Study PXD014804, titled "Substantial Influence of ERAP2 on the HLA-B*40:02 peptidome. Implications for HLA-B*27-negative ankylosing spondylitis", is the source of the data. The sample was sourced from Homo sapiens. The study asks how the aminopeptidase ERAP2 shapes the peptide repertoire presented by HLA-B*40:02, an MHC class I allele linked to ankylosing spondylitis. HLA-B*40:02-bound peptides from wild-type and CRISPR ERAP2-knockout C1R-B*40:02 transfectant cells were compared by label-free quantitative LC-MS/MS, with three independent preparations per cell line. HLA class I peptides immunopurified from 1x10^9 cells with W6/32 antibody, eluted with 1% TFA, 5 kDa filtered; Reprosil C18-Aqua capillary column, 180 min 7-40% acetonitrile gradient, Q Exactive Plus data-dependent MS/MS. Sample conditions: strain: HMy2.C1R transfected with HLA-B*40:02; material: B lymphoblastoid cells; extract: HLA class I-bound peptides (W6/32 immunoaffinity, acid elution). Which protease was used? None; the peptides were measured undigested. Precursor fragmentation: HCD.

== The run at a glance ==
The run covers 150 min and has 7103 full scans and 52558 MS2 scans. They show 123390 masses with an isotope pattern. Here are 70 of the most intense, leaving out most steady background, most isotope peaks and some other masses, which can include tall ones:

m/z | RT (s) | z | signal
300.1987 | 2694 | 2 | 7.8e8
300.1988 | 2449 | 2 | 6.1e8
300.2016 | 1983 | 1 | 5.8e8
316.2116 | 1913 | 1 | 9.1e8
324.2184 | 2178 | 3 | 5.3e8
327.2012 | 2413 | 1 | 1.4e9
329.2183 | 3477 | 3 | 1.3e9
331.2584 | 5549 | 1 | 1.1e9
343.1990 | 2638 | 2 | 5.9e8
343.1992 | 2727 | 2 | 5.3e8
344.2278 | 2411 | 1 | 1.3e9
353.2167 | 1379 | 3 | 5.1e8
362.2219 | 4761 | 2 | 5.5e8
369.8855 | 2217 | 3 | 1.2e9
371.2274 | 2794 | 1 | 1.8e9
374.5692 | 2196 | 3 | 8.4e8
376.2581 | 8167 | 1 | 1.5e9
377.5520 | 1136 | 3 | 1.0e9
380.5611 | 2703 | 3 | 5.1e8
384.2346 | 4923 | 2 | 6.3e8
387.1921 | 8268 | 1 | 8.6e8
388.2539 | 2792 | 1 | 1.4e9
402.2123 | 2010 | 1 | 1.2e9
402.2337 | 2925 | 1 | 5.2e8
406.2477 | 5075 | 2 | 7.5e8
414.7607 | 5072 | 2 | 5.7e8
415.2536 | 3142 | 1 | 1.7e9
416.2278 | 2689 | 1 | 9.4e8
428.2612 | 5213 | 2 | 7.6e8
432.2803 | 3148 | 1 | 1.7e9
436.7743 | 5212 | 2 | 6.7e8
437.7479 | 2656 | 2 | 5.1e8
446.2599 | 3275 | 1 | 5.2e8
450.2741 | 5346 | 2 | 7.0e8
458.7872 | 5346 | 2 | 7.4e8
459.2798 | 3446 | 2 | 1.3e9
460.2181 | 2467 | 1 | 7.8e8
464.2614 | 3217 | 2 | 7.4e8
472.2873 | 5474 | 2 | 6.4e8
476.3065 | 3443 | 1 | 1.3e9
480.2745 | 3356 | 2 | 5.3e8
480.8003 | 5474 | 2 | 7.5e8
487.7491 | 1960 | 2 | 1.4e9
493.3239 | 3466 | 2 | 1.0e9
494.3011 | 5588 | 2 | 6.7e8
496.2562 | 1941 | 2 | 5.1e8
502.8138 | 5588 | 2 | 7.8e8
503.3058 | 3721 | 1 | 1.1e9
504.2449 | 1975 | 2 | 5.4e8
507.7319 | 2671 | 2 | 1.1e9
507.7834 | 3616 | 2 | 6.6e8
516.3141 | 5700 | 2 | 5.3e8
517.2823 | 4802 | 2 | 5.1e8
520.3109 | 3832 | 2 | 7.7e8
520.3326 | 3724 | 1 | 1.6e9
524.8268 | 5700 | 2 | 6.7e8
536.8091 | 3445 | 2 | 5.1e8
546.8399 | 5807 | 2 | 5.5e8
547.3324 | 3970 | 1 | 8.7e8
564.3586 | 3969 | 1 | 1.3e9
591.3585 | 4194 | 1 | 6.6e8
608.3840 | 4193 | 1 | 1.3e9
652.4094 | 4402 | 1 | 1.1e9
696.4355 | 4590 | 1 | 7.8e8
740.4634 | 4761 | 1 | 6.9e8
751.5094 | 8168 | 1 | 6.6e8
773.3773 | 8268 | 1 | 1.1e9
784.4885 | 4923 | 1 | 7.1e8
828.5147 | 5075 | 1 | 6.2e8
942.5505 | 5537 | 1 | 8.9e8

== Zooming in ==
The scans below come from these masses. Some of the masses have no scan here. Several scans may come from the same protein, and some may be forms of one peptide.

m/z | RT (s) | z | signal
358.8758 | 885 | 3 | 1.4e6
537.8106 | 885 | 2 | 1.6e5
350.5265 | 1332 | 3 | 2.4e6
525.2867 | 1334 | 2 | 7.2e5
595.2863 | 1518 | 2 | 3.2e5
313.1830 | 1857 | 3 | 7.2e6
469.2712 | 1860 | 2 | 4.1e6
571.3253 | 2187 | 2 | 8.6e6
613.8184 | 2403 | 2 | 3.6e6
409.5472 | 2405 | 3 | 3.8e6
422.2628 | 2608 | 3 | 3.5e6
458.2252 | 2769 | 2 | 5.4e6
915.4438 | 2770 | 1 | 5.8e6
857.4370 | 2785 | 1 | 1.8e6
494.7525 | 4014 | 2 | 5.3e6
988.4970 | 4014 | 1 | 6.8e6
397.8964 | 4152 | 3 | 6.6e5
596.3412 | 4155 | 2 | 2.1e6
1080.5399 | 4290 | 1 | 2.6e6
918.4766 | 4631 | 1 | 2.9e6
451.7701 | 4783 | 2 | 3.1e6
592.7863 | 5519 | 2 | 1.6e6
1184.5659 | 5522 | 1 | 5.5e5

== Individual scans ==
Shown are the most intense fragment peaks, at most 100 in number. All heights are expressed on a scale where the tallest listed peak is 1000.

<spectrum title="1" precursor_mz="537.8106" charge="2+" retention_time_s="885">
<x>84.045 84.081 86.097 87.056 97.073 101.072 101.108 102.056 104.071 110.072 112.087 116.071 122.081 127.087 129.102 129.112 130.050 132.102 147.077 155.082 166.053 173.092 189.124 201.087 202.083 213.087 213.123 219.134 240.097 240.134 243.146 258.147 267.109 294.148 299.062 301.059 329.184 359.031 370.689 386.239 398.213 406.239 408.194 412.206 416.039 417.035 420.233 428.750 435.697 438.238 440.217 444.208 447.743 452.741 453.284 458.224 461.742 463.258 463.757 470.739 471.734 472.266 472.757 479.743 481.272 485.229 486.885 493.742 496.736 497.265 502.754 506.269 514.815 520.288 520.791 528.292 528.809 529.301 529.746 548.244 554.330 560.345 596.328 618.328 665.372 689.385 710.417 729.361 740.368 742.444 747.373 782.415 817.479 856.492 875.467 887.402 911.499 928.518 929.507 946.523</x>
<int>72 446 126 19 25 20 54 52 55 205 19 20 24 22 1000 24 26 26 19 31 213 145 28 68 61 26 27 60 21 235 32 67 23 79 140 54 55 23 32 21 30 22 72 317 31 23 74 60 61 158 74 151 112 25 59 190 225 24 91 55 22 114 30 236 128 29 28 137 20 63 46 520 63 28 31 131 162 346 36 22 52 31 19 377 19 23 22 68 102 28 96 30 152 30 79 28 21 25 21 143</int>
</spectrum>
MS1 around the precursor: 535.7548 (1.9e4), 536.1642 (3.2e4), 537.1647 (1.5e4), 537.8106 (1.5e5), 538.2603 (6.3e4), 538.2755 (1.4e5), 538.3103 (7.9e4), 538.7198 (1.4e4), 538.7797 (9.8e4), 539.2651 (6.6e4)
Likeliest peptide: KEKEKVNSL (99%)
Protein: Golgin subfamily A member 3 (GOLGA3, Q08378)
What each peak is: 84.081 (imm(K-NH3)) | 529.301 (p-NH3^2) | 240.134 (b2-H2O) | 528.809 (p-H2O^2) | 817.479 (y7) | 946.523 (y8) | 86.097 (imm(L/I)) | 472.266 (b8^2) | 463.757 (b8-NH3^2) | 420.233 (b7-NH3^2) | 84.045 (imm(E-H2O)) | 258.147 (b2) | 428.750 (b7^2) | 219.134 (y2) | 101.108 (a1) | 102.056 (imm(E)) | 560.345 (y5) | 856.492 (b7) | 742.444 (b6) | 132.102 (y1) | 928.518 (y8-H2O) | 463.258 (b8-H2O^2) | 689.385 (y6) | 386.239 (b3) | 929.507 (y8-NH3) | 87.056 (imm(N))

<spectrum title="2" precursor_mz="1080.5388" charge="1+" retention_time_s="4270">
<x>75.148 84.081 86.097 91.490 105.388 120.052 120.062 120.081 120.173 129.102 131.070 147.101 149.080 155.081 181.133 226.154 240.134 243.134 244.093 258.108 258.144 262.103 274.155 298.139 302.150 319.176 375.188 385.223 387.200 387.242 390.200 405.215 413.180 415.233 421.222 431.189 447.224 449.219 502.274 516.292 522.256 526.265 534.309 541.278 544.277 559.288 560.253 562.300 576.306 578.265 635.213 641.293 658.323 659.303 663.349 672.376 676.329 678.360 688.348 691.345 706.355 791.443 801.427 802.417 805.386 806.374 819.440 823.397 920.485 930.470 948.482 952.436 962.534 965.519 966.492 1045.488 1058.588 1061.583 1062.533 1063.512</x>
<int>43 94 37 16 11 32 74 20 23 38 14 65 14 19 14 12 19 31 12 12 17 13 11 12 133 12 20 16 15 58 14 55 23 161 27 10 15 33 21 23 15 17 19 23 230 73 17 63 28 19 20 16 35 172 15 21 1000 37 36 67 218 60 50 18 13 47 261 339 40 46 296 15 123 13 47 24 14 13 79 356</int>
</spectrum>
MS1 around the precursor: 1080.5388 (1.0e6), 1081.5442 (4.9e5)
Likeliest peptide: KEFPGFLEN (99%)
Protein: Protein S100-A10 (S100A10, P60903)
What each peak is: 676.329 (y6) | 1063.512 (p-NH3) | 823.397 (y7) | 948.482 (b8) | 819.440 (b7) | 544.277 (internal-PGFLE) | 706.355 (b6) | 659.303 (y6-NH3) | 415.233 (internal-PGFL) | 302.150 (internal-FPG) | 84.081 (imm(K-NH3)) | 1062.533 (p-H2O) | 559.288 (b5) | 791.443 (a7) | 405.215 (b3) | 801.427 (b7-H2O) | 806.374 (y7-NH3) | 930.470 (b8-H2O) | 920.485 (a8) | 86.097 (imm(L/I)) | 678.360 (a6) | 688.348 (b6-H2O) | 658.323 (y6-H2O) | 449.219 (internal-FPGF) | 243.134 (internal-LE) | 541.278 (b5-H2O) | 120.081 (imm(F)) | 375.188 (y3) | 155.081 (internal-PG) | 802.417 (b7-NH3) | 258.144 (b2) | 447.224 (internal-GFLE) | 522.256 (y4) | 952.436 (y8) | 390.200 (internal-FLE) | 262.103 (y2) | 805.386 (y7-H2O) | 244.093 (y2-H2O) | 431.189 (internal-EFPG)

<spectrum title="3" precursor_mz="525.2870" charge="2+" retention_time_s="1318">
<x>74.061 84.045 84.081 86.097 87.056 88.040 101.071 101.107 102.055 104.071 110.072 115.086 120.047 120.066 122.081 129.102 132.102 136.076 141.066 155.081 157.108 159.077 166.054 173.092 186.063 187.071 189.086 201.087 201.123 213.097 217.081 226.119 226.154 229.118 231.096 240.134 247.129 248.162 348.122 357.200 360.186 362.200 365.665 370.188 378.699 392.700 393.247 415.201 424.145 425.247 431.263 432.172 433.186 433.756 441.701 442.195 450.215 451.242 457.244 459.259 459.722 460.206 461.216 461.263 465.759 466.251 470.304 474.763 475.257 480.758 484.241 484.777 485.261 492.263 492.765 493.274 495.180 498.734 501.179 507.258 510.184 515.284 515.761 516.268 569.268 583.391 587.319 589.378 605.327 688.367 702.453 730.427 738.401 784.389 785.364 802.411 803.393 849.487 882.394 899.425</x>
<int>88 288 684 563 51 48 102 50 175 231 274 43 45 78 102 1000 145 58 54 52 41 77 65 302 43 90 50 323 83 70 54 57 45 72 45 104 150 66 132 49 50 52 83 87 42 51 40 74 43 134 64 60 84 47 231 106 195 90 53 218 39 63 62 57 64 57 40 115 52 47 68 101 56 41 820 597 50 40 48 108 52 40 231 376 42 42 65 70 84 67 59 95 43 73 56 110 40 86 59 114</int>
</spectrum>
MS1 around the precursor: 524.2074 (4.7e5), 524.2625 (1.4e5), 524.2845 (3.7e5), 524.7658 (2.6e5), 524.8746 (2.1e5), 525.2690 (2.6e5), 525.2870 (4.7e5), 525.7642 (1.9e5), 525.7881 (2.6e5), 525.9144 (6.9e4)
Likeliest peptide: AEM[Oxidation]LKVNKT (99%)
Protein: Tropomodulin-3 (TMOD3, Q9NYL9)
What each peak is: 84.081 (imm(K-NH3)) | 86.097 (imm(L/I)) | 201.087 (b2) | 173.092 (a2) | 84.045 (imm(E-H2O)) | 102.055 (y1-H2O) | 425.247 (y7^2) | 348.122 (b3) | 802.411 (b7) | 74.061 (imm(T)) | 849.487 (y7) | 120.066 (y1) | 784.389 (b7-H2O) | 589.378 (y5) | 688.367 (b6) | 248.162 (y2) | 465.759 (b8^2) | 702.453 (y6) | 461.263 (y4) | 457.244 (b8-NH3^2) | 362.200 (y3) | 87.056 (imm(N)) | 392.700 (b7-H2O^2) | 101.107 (imm(K)) | 480.758 (y8-H2O^2) | 393.247 (y7-CH4SO^2)

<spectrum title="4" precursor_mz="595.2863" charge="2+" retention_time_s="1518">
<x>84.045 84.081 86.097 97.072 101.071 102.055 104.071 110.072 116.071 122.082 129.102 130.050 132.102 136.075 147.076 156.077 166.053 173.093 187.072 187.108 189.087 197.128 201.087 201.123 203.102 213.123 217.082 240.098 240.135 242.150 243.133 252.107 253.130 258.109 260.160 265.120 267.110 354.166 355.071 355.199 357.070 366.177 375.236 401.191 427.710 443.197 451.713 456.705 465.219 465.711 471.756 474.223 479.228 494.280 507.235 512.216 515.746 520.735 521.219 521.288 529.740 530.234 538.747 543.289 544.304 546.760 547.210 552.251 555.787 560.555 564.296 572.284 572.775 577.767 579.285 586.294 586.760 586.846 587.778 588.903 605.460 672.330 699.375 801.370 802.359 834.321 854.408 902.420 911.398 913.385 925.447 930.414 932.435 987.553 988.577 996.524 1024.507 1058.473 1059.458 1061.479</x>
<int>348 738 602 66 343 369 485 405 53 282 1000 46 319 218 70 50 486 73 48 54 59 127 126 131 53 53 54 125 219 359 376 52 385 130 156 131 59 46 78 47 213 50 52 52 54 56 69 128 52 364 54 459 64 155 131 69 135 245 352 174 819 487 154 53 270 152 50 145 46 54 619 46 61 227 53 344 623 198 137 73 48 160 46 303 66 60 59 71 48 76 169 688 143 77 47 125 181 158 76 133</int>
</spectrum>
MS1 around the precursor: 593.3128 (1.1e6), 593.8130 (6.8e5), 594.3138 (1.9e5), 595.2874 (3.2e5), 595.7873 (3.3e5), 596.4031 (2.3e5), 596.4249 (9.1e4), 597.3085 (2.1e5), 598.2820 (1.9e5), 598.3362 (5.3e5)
Likeliest peptide: KEREEEEQL (99%)
Protein: Gap junction alpha-3 protein (GJA3, Q9Y6H8)
What each peak is: 529.740 (b8^2) | 84.081 (imm(K-NH3)) | 930.414 (b7) | 86.097 (imm(L/I)) | 243.133 (y2-NH3) | 102.055 (imm(E)) | 465.711 (b7^2) | 242.150 (y2-H2O) | 84.045 (imm(E-H2O)) | 101.071 (imm(Q)) | 132.102 (y1) | 801.370 (b6) | 520.735 (b8-H2O^2) | 240.135 (b2-H2O) | 672.330 (b5) | 1058.473 (b8) | 260.160 (y2) | 932.435 (y7) | 1061.479 (y8) | 456.705 (b7-H2O^2) | 913.385 (b7-NH3) | 902.420 (a7) | 543.289 (b4) | 401.191 (b6^2)

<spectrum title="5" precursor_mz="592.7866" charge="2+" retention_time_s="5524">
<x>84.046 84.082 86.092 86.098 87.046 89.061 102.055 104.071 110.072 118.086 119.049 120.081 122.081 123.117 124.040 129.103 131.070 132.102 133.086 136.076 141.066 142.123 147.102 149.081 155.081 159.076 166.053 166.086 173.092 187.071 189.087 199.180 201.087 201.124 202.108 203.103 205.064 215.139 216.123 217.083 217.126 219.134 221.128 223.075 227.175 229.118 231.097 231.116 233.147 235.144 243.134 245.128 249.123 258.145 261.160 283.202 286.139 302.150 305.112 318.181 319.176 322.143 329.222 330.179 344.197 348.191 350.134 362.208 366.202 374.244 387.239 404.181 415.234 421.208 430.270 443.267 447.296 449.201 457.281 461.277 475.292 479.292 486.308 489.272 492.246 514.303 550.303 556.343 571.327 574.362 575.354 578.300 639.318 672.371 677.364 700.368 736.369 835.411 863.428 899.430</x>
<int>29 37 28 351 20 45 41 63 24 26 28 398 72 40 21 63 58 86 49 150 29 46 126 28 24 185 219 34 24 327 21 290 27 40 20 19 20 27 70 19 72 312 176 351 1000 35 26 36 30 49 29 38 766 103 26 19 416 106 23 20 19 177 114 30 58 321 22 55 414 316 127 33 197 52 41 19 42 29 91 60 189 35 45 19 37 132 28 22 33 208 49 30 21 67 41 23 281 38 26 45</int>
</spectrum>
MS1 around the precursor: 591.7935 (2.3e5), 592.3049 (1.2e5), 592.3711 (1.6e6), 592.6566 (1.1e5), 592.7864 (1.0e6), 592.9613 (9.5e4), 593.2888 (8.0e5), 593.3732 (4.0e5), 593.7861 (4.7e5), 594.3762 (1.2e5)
Likeliest peptide: GEVYPFGIVGM[Oxidation] (99%)
Protein: Cold shock domain-containing protein E1 (CSDE1, O75534)
What each peak is: 286.139 (b3) | 120.081 (imm(F)) | 86.098 (imm(L/I)) | 223.075 (y2) | 187.071 (b2) | 736.369 (y7) | 166.053 (y1) | 415.234 (internal-PFGI) | 159.076 (a2) | 322.143 (y3) | 136.076 (imm(Y)) | 514.303 (internal-PFGIV) | 302.150 (internal-PFG) | 258.145 (a3) | 672.371 (y7-CH4SO) | 421.208 (a4) | 899.430 (y8) | 102.055 (imm(E)) | 492.246 (y5) | 571.327 (internal-PFGIVG) | 449.201 (b4) | 863.428 (b8) | 639.318 (y6) | 318.181 (internal-FGI) | 205.064 (y2-H2O)

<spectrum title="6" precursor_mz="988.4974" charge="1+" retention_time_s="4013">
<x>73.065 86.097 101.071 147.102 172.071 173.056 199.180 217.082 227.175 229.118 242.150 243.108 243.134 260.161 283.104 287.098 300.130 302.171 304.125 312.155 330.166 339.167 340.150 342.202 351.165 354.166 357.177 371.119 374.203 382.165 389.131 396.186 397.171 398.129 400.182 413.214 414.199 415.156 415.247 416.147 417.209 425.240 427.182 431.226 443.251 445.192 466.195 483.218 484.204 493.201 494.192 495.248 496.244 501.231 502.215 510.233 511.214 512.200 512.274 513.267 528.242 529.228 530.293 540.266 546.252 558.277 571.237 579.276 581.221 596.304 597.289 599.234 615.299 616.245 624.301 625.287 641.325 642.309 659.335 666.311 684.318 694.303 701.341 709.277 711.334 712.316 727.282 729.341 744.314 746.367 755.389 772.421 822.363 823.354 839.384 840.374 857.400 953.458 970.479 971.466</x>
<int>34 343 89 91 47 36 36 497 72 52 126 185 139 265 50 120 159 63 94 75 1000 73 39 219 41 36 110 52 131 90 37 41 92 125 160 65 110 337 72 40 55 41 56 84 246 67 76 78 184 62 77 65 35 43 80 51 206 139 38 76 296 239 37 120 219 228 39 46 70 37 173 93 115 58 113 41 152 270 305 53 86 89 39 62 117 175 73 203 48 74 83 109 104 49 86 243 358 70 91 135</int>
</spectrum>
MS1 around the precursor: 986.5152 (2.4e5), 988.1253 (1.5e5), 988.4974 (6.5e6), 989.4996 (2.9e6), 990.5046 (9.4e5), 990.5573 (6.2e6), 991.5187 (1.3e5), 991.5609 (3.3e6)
Likeliest peptide: SEILDGNQL (99%)
Protein: Cold shock domain-containing protein E1 (CSDE1, O75534)
What each peak is: 330.166 (b3) | 217.082 (b2) | 857.400 (b8) | 86.097 (imm(L/I)) | 415.156 (internal-DGNQ) | 659.335 (y6) | 528.242 (y5-H2O) | 642.309 (y6-NH3) | 260.161 (y2) | 443.251 (b4) | 840.374 (b8-NH3) | 529.228 (y5-NH3) | 558.277 (b5) | 546.252 (y5) | 342.202 (internal-ILD) | 729.341 (b7) | 243.108 (internal-NQ) | 712.316 (b7-NH3) | 597.289 (b6-H2O) | 400.182 (internal-LDGN) | 300.130 (internal-GNQ) | 641.325 (y6-H2O) | 243.134 (internal-EI) | 971.466 (p-NH3) | 374.203 (y3) | 242.150 (y2-H2O) | 540.266 (b5-H2O) | 287.098 (internal-DGN) | 711.334 (b7-H2O) | 615.299 (b6) | 414.199 (y4-NH3) | 772.421 (y7) | 970.479 (p-H2O) | 101.071 (imm(Q)) | 839.384 (b8-H2O) | 431.226 (y4) | 755.389 (y7-NH3) | 227.175 (internal-IL) | 413.214 (y4-H2O) | 302.171 (a3) | 229.118 (internal-LD) | 172.071 (internal-GN) | 425.240 (b4-H2O) | 173.056 (internal-DG) | 199.180 (internal-IL-CO)

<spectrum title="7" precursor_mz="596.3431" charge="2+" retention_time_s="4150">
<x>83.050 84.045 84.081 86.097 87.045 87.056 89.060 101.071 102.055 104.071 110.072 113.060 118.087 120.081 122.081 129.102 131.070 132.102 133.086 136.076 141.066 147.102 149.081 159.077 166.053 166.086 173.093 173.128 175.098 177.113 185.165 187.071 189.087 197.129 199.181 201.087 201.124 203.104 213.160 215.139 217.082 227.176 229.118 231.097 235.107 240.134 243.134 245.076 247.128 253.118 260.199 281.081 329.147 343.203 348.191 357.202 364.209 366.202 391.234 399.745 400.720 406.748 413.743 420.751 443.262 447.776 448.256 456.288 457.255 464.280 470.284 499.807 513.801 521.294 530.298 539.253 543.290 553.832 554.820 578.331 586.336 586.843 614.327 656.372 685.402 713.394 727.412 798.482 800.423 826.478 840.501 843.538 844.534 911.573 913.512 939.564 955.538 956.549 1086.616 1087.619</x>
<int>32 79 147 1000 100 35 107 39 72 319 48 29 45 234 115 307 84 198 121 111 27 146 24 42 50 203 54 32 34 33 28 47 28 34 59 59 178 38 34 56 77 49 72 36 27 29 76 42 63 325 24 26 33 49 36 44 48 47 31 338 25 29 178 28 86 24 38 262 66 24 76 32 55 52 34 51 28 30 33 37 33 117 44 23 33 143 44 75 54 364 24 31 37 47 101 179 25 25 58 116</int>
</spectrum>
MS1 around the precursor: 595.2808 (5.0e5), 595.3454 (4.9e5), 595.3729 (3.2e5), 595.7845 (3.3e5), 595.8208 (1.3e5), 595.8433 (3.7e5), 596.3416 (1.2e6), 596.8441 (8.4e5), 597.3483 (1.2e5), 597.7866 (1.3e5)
Likeliest peptide: REKEAVILSF (99%)
Protein: DNA-binding protein SMUBP-2 (IGHMBP2, P38935)
What each peak is: 86.097 (imm(L/I)) | 826.478 (b7) | 253.118 (y2) | 120.081 (imm(F)) | 166.086 (y1) | 939.564 (b8) | 413.743 (b7^2) | 84.081 (imm(K-NH3)) | 713.394 (b6) | 84.045 (imm(E-H2O)) | 470.284 (b8^2) | 798.482 (a7) | 102.055 (imm(E)) | 513.801 (b9^2) | 366.202 (y3) | 911.573 (a8) | 357.202 (b6^2) | 614.327 (b5) | 348.191 (y3-H2O) | 685.402 (a6) | 543.290 (b4) | 235.107 (y2-H2O)

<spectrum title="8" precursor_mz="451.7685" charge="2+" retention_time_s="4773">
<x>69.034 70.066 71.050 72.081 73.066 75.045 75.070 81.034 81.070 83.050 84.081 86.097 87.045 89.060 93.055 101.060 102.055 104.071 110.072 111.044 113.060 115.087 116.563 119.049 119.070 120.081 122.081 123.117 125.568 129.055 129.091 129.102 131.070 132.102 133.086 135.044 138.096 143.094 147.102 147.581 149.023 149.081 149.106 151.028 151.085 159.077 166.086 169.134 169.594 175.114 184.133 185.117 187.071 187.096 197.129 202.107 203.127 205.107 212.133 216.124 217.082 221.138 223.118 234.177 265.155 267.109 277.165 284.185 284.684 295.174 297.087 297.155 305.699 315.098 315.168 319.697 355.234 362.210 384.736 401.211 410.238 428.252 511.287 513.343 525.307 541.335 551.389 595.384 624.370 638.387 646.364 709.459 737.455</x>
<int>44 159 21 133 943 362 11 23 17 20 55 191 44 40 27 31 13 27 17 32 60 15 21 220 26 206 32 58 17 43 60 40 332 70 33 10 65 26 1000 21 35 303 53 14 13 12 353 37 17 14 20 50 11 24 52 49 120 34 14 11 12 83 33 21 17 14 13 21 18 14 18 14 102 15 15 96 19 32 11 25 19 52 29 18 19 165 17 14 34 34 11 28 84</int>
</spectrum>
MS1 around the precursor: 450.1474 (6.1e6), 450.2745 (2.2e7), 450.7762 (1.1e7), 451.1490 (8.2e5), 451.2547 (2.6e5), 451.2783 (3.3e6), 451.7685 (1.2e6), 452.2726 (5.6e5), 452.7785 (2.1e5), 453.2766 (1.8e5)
Likeliest peptide: GEKILPVF (90%)
Protein: Tropomodulin-3 (TMOD3, Q9NYL9)
What each peak is: 166.086 (y1) | 120.081 (imm(F)) | 86.097 (imm(L/I)) | 541.335 (b5) | 70.066 (imm(P)) | 72.081 (imm(V)) | 319.697 (b6^2) | 737.455 (b7) | 84.081 (imm(K-NH3)) | 428.252 (b4) | 638.387 (b6) | 362.210 (y3) | 709.459 (a7) | 410.238 (b4-H2O) | 513.343 (a5) | 265.155 (y2) | 315.168 (b3) | 297.155 (b3-H2O) | 102.055 (imm(E)) | 159.077 (a2) | 187.071 (b2)

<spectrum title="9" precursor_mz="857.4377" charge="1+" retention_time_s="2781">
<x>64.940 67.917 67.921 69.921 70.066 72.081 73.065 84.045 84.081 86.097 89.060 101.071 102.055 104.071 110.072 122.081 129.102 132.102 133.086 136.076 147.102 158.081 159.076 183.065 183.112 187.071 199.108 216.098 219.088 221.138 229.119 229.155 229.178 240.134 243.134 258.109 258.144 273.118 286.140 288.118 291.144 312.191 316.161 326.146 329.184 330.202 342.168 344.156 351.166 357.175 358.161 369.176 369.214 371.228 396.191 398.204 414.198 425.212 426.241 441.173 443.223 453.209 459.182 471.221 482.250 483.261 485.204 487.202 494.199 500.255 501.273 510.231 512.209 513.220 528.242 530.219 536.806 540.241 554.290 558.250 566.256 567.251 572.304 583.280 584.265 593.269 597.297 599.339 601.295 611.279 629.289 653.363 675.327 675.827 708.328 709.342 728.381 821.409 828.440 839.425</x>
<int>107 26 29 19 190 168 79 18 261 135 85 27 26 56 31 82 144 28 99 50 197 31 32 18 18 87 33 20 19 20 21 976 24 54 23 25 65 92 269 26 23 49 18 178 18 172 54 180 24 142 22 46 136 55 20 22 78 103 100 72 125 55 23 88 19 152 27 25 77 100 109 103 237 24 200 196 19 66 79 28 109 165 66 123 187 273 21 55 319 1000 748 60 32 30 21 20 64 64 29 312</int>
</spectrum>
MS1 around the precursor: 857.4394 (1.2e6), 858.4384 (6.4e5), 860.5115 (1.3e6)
Likeliest peptide: GEVAGGGTPL (99%)
Protein: Protein fem-1 homolog A (FEM1A, Q9BSK4)
What each peak is: 611.279 (b8-H2O) | 229.155 (y2) | 629.289 (b8) | 601.295 (a8) | 839.425 (p-H2O) | 286.140 (b3) | 528.242 (b7) | 70.066 (imm(P)) | 330.202 (y3) | 72.081 (imm(V)) | 483.261 (y6-H2O) | 357.175 (b4) | 369.214 (y4-H2O) | 86.097 (imm(L/I)) | 443.223 (a6) | 510.231 (b7-H2O) | 273.118 (internal-GGGT) | 471.221 (b6) | 187.071 (b2) | 554.290 (y7-H2O) | 414.198 (b5) | 572.304 (y7) | 258.144 (a3) | 653.363 (y8-H2O) | 453.209 (b6-H2O) | 312.191 (y3-H2O) | 199.108 (internal-TP) | 159.076 (a2) | 132.102 (y1) | 102.055 (imm(E)) | 708.328 (b9-H2O) | 229.119 (internal-EV) | 216.098 (internal-GGT) | 396.191 (b5-H2O) | 84.045 (imm(E-H2O)) | 329.184 (a4)

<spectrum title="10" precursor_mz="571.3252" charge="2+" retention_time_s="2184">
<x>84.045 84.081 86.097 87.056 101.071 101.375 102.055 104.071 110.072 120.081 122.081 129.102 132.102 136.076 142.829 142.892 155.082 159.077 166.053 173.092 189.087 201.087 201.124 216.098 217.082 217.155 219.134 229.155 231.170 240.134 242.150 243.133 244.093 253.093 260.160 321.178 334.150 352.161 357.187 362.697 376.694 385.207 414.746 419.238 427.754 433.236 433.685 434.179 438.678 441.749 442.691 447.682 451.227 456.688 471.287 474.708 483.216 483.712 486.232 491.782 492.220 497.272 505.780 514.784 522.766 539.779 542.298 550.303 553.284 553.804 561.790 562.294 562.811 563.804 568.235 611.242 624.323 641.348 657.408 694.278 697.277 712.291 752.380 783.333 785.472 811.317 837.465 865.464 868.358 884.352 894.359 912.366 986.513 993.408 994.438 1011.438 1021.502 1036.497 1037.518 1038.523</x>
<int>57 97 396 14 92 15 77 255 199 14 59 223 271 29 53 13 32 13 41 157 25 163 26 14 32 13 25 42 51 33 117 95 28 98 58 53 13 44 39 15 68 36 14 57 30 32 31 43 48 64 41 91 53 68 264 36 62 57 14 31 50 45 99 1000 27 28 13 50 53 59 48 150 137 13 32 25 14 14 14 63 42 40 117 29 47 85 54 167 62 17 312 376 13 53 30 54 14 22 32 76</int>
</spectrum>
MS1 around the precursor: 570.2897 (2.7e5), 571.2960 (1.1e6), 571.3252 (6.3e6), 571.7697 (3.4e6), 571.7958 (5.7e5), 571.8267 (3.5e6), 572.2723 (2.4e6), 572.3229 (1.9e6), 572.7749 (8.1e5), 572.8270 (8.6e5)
Likeliest peptide: AERQRQIQL (60%); or AERRQQLQL (40%)
More than one sequence is compatible with the scan.
Protein: Hepatocyte growth factor-regulated tyrosine kinase substrate (HGS, O14964), if the peptide is right
What each peak is under the best match: 86.097 (imm(L/I)) | 132.102 (y1) | 471.287 (y7^2) | 865.464 (b7-NH3) | 201.087 (b2) | 173.092 (a2) | 562.811 (p-NH3^2) | 242.150 (y2-H2O) | 752.380 (b6-NH3) | 505.780 (b8^2) | 243.133 (y2-NH3) | 101.071 (imm(Q)) | 102.055 (imm(E)) | 376.694 (b6-NH3^2) | 441.749 (b7^2) | 260.160 (y2) | 84.045 (imm(E-H2O)) | 321.178 (b5^2) | 357.187 (b3) | 385.207 (b6^2) | 433.236 (b7-NH3^2) | 624.323 (b5-NH3) | 657.408 (y5) | 641.348 (b5)

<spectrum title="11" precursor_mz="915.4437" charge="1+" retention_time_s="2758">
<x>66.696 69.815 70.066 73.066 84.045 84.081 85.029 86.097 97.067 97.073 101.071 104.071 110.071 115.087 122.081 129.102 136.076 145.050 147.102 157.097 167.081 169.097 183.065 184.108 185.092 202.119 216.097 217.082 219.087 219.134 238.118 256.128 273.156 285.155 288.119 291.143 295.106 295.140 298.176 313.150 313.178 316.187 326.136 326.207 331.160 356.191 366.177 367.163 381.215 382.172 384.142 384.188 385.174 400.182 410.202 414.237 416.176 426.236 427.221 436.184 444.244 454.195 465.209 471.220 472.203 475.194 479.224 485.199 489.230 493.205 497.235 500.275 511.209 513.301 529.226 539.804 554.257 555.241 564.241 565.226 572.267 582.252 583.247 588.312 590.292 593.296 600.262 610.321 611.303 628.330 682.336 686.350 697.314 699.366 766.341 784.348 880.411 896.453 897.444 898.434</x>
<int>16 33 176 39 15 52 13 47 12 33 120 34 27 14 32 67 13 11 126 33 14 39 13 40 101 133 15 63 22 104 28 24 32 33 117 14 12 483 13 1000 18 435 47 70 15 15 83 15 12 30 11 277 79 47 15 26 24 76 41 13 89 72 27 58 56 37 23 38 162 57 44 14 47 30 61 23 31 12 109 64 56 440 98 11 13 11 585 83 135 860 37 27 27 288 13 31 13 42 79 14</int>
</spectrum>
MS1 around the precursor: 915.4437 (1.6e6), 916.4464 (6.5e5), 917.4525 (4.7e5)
Likeliest peptide: SEAPSQPSL (99%)
Protein: DNA-binding protein SMUBP-2 (IGHMBP2, P38935)
What each peak is: 313.150 (internal-PSQ) | 628.330 (y6) | 600.262 (b6) | 295.140 (internal-PSQ-H2O) | 582.252 (b6-H2O) | 316.187 (y3) | 699.366 (y7) | 384.188 (internal-APSQ) | 70.066 (imm(P)) | 611.303 (y6-NH3) | 101.071 (imm(Q)) | 288.119 (b3) | 219.134 (y2) | 185.092 (internal-PS) | 444.244 (y4) | 610.321 (y6-H2O) | 385.174 (b4) | 426.236 (y4-H2O) | 454.195 (b5-H2O) | 217.082 (b2) | 472.203 (b5) | 572.267 (a6) | 86.097 (imm(L/I)) | 400.182 (internal-SQPS) | 497.235 (internal-PSQPS) | 427.221 (y4-NH3) | 169.097 (internal-AP) | 682.336 (y7-NH3) | 157.097 (internal-PS-CO) | 784.348 (b8) | 238.118 (internal-APS-H2O) | 697.314 (b7) | 256.128 (internal-APS) | 367.163 (b4-H2O) | 410.202 (internal-PSQP) | 216.097 (internal-SQ) | 84.045 (imm(E-H2O)) | 167.081 (internal-PS-H2O) | 766.341 (b8-H2O) | 298.176 (y3-H2O)

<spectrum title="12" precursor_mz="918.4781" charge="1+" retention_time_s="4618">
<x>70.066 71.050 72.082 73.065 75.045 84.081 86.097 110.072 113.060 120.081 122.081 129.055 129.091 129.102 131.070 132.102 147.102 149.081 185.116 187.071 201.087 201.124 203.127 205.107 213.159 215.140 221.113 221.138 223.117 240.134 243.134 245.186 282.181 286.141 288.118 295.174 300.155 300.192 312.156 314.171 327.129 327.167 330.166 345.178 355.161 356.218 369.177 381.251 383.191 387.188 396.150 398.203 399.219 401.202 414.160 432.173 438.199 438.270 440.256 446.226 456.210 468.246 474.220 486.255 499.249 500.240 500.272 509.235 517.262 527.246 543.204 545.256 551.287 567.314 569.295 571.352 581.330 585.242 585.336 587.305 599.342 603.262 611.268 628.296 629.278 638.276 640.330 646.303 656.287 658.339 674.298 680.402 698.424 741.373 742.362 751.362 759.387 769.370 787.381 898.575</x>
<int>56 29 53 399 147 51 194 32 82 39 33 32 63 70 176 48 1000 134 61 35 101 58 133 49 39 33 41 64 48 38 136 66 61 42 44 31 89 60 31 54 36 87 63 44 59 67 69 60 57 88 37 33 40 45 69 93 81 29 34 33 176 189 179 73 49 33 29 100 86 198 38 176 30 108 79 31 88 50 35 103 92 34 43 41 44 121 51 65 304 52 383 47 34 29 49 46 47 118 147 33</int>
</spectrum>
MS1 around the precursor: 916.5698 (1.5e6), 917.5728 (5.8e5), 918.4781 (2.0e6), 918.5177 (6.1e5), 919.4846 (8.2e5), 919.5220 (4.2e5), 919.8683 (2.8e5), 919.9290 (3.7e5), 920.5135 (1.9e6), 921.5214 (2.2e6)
Likeliest peptide: AESGSLEIL (95%)
Protein: Protein fem-1 homolog A (FEM1A, Q9BSK4)
What each peak is: 674.298 (b7) | 656.287 (b7-H2O) | 527.246 (b6-H2O) | 86.097 (imm(L/I)) | 545.256 (b6) | 787.381 (b8) | 769.370 (b8-H2O) | 201.087 (b2) | 432.173 (b5) | 387.188 (internal-GSLE) | 517.262 (a6) | 414.160 (b5-H2O) | 356.218 (y3-H2O) | 245.186 (y2) | 646.303 (a7) | 330.166 (internal-SLE) | 132.102 (y1) | 759.387 (a8) | 288.118 (b3) | 345.178 (internal-SGSL) | 327.129 (b4-H2O) | 312.156 (internal-SLE-H2O)

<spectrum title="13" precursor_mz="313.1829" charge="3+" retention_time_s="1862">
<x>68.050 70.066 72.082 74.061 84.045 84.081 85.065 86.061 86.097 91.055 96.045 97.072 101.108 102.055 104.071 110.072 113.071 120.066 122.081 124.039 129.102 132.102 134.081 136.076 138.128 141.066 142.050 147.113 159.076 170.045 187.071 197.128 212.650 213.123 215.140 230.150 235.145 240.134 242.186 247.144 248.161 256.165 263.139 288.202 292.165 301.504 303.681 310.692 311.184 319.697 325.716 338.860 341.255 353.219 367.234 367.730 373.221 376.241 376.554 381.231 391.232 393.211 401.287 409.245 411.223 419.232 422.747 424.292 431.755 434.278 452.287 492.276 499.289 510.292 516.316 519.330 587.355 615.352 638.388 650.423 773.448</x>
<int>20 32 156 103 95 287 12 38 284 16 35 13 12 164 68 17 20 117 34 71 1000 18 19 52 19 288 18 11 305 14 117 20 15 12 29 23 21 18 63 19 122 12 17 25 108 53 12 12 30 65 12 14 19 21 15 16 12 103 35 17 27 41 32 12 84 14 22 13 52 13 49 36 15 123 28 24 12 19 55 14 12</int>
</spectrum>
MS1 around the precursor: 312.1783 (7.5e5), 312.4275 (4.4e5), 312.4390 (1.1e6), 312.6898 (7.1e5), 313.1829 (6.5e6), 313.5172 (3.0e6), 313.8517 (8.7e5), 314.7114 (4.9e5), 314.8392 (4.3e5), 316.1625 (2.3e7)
Likeliest peptide: GELKVYKT (99%)
Protein: Centromere protein C (CENPC, Q03188)
What each peak is: 159.076 (a2) | 84.081 (imm(K-NH3)) | 86.097 (imm(L/I)) | 102.055 (y1-H2O) | 72.082 (imm(V)) | 510.292 (y4) | 248.161 (y2) | 187.071 (b2) | 120.066 (y1) | 376.241 (y6^2) | 74.061 (imm(T)) | 84.045 (imm(E-H2O)) | 411.223 (y3) | 319.697 (y5^2) | 638.388 (y5) | 431.755 (y7-H2O^2) | 136.076 (imm(Y)) | 393.211 (y3-H2O) | 311.184 (y5-NH3^2) | 391.232 (internal-KVY) | 519.330 (internal-KVYK) | 230.150 (y2-H2O) | 341.255 (internal-LKV) | 367.730 (y6-NH3^2) | 367.234 (y6-H2O^2) | 310.692 (y5-H2O^2) | 101.108 (imm(K))

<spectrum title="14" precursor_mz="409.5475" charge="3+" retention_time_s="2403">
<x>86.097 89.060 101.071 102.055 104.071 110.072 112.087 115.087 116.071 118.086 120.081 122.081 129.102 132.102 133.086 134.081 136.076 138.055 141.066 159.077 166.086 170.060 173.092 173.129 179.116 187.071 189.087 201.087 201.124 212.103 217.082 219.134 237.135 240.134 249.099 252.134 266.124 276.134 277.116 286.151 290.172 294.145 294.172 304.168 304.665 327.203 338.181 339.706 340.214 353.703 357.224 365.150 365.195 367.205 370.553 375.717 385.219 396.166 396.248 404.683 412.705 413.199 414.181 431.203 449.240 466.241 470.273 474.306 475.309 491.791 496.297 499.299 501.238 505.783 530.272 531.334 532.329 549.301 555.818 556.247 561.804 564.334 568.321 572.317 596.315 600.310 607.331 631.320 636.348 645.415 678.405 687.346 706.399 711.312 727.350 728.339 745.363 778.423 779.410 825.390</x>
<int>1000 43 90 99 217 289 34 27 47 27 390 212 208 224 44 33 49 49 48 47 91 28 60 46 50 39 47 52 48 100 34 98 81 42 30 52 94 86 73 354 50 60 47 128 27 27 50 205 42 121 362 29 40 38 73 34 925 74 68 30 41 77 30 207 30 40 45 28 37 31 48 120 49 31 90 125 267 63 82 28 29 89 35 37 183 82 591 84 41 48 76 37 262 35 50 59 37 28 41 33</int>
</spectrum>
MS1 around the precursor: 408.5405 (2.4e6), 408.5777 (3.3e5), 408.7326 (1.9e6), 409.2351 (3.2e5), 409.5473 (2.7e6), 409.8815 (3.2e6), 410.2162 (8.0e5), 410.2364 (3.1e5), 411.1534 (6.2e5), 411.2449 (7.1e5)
Likeliest peptide: REVPNTVHQF (99%)
Protein: NADH dehydrogenase [ubiquinone] 1 alpha subcomplex subunit 6 (NDUFA6, P56556)
What each peak is: 385.219 (b3) | 120.081 (imm(F)) | 357.224 (a3) | 286.151 (b2) | 110.072 (imm(H)) | 431.203 (y3) | 596.315 (b5) | 102.055 (imm(E)) | 166.086 (y1) | 101.071 (imm(Q)) | 530.272 (y4) | 276.134 (y2-H2O) | 631.320 (y5) | 413.199 (y7-NH3^2) | 277.116 (y2-NH3) | 294.145 (y2) | 728.339 (y6-NH3) | 338.181 (internal-TVH) | 727.350 (y6-H2O) | 412.705 (y7-H2O^2) | 779.410 (b7-NH3) | 365.195 (internal-VHQ) | 466.241 (internal-TVHQ) | 367.205 (b3-H2O) | 745.363 (y6) | 568.321 (a5) | 112.087 (imm(R-NH3)) | 825.390 (y7-NH3) | 414.181 (y3-NH3) | 778.423 (b7-H2O)

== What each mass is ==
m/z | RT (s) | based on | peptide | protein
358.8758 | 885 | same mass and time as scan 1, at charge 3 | KEKEKVNSL | GOLGA3
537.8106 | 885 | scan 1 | KEKEKVNSL | GOLGA3
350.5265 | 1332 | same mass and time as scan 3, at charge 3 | AEM[Oxidation]LKVNKT | TMOD3
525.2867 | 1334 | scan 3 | AEM[Oxidation]LKVNKT | TMOD3
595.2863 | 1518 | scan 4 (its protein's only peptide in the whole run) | KEREEEEQL | GJA3 (rests on one peptide)
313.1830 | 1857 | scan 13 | GELKVYKT | CENPC
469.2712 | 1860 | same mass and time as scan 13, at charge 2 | GELKVYKT | CENPC
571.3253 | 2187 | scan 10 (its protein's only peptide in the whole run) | AERQRQIQL (uncertain) | HGS, if the peptide is right (rests on one peptide)
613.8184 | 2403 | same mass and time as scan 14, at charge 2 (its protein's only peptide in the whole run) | REVPNTVHQF | NDUFA6 (rests on one peptide)
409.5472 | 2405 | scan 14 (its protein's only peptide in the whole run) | REVPNTVHQF | NDUFA6 (rests on one peptide)
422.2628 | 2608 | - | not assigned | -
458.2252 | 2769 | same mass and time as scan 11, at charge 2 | SEAPSQPSL | IGHMBP2
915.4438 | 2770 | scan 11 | SEAPSQPSL | IGHMBP2
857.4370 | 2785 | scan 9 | GEVAGGGTPL | FEM1A
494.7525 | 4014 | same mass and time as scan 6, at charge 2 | SEILDGNQL | CSDE1
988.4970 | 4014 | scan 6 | SEILDGNQL | CSDE1
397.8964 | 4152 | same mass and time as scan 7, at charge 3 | REKEAVILSF | IGHMBP2
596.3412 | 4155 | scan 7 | REKEAVILSF | IGHMBP2
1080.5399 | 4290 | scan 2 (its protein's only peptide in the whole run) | KEFPGFLEN | S100A10 (rests on one peptide)
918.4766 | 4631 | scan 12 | AESGSLEIL | FEM1A
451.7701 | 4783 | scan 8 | GEKILPVF | TMOD3
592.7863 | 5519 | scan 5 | GEVYPFGIVGM[Oxidation] | CSDE1
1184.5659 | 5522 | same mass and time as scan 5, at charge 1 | GEVYPFGIVGM[Oxidation] | CSDE1

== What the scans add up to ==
- Scans 3 and 8: 2 peptides of Tropomodulin-3 (TMOD3, Q9NYL9). These scans cover residues 170-177 and 248-256 of its 352 residues.
- Scans 5 and 6: 2 peptides of Cold shock domain-containing protein E1 (CSDE1, O75534). These scans cover residues 377-385 and 629-639 of its 798 residues.
- Scans 7 and 11: 2 peptides of DNA-binding protein SMUBP-2 (IGHMBP2, P38935). These scans cover residues 570-579 and 704-712 of its 993 residues.
- Scans 9 and 12: 2 peptides of Protein fem-1 homolog A (FEM1A, Q9BSK4). These scans cover residues 36-45 and 191-199 of its 669 residues.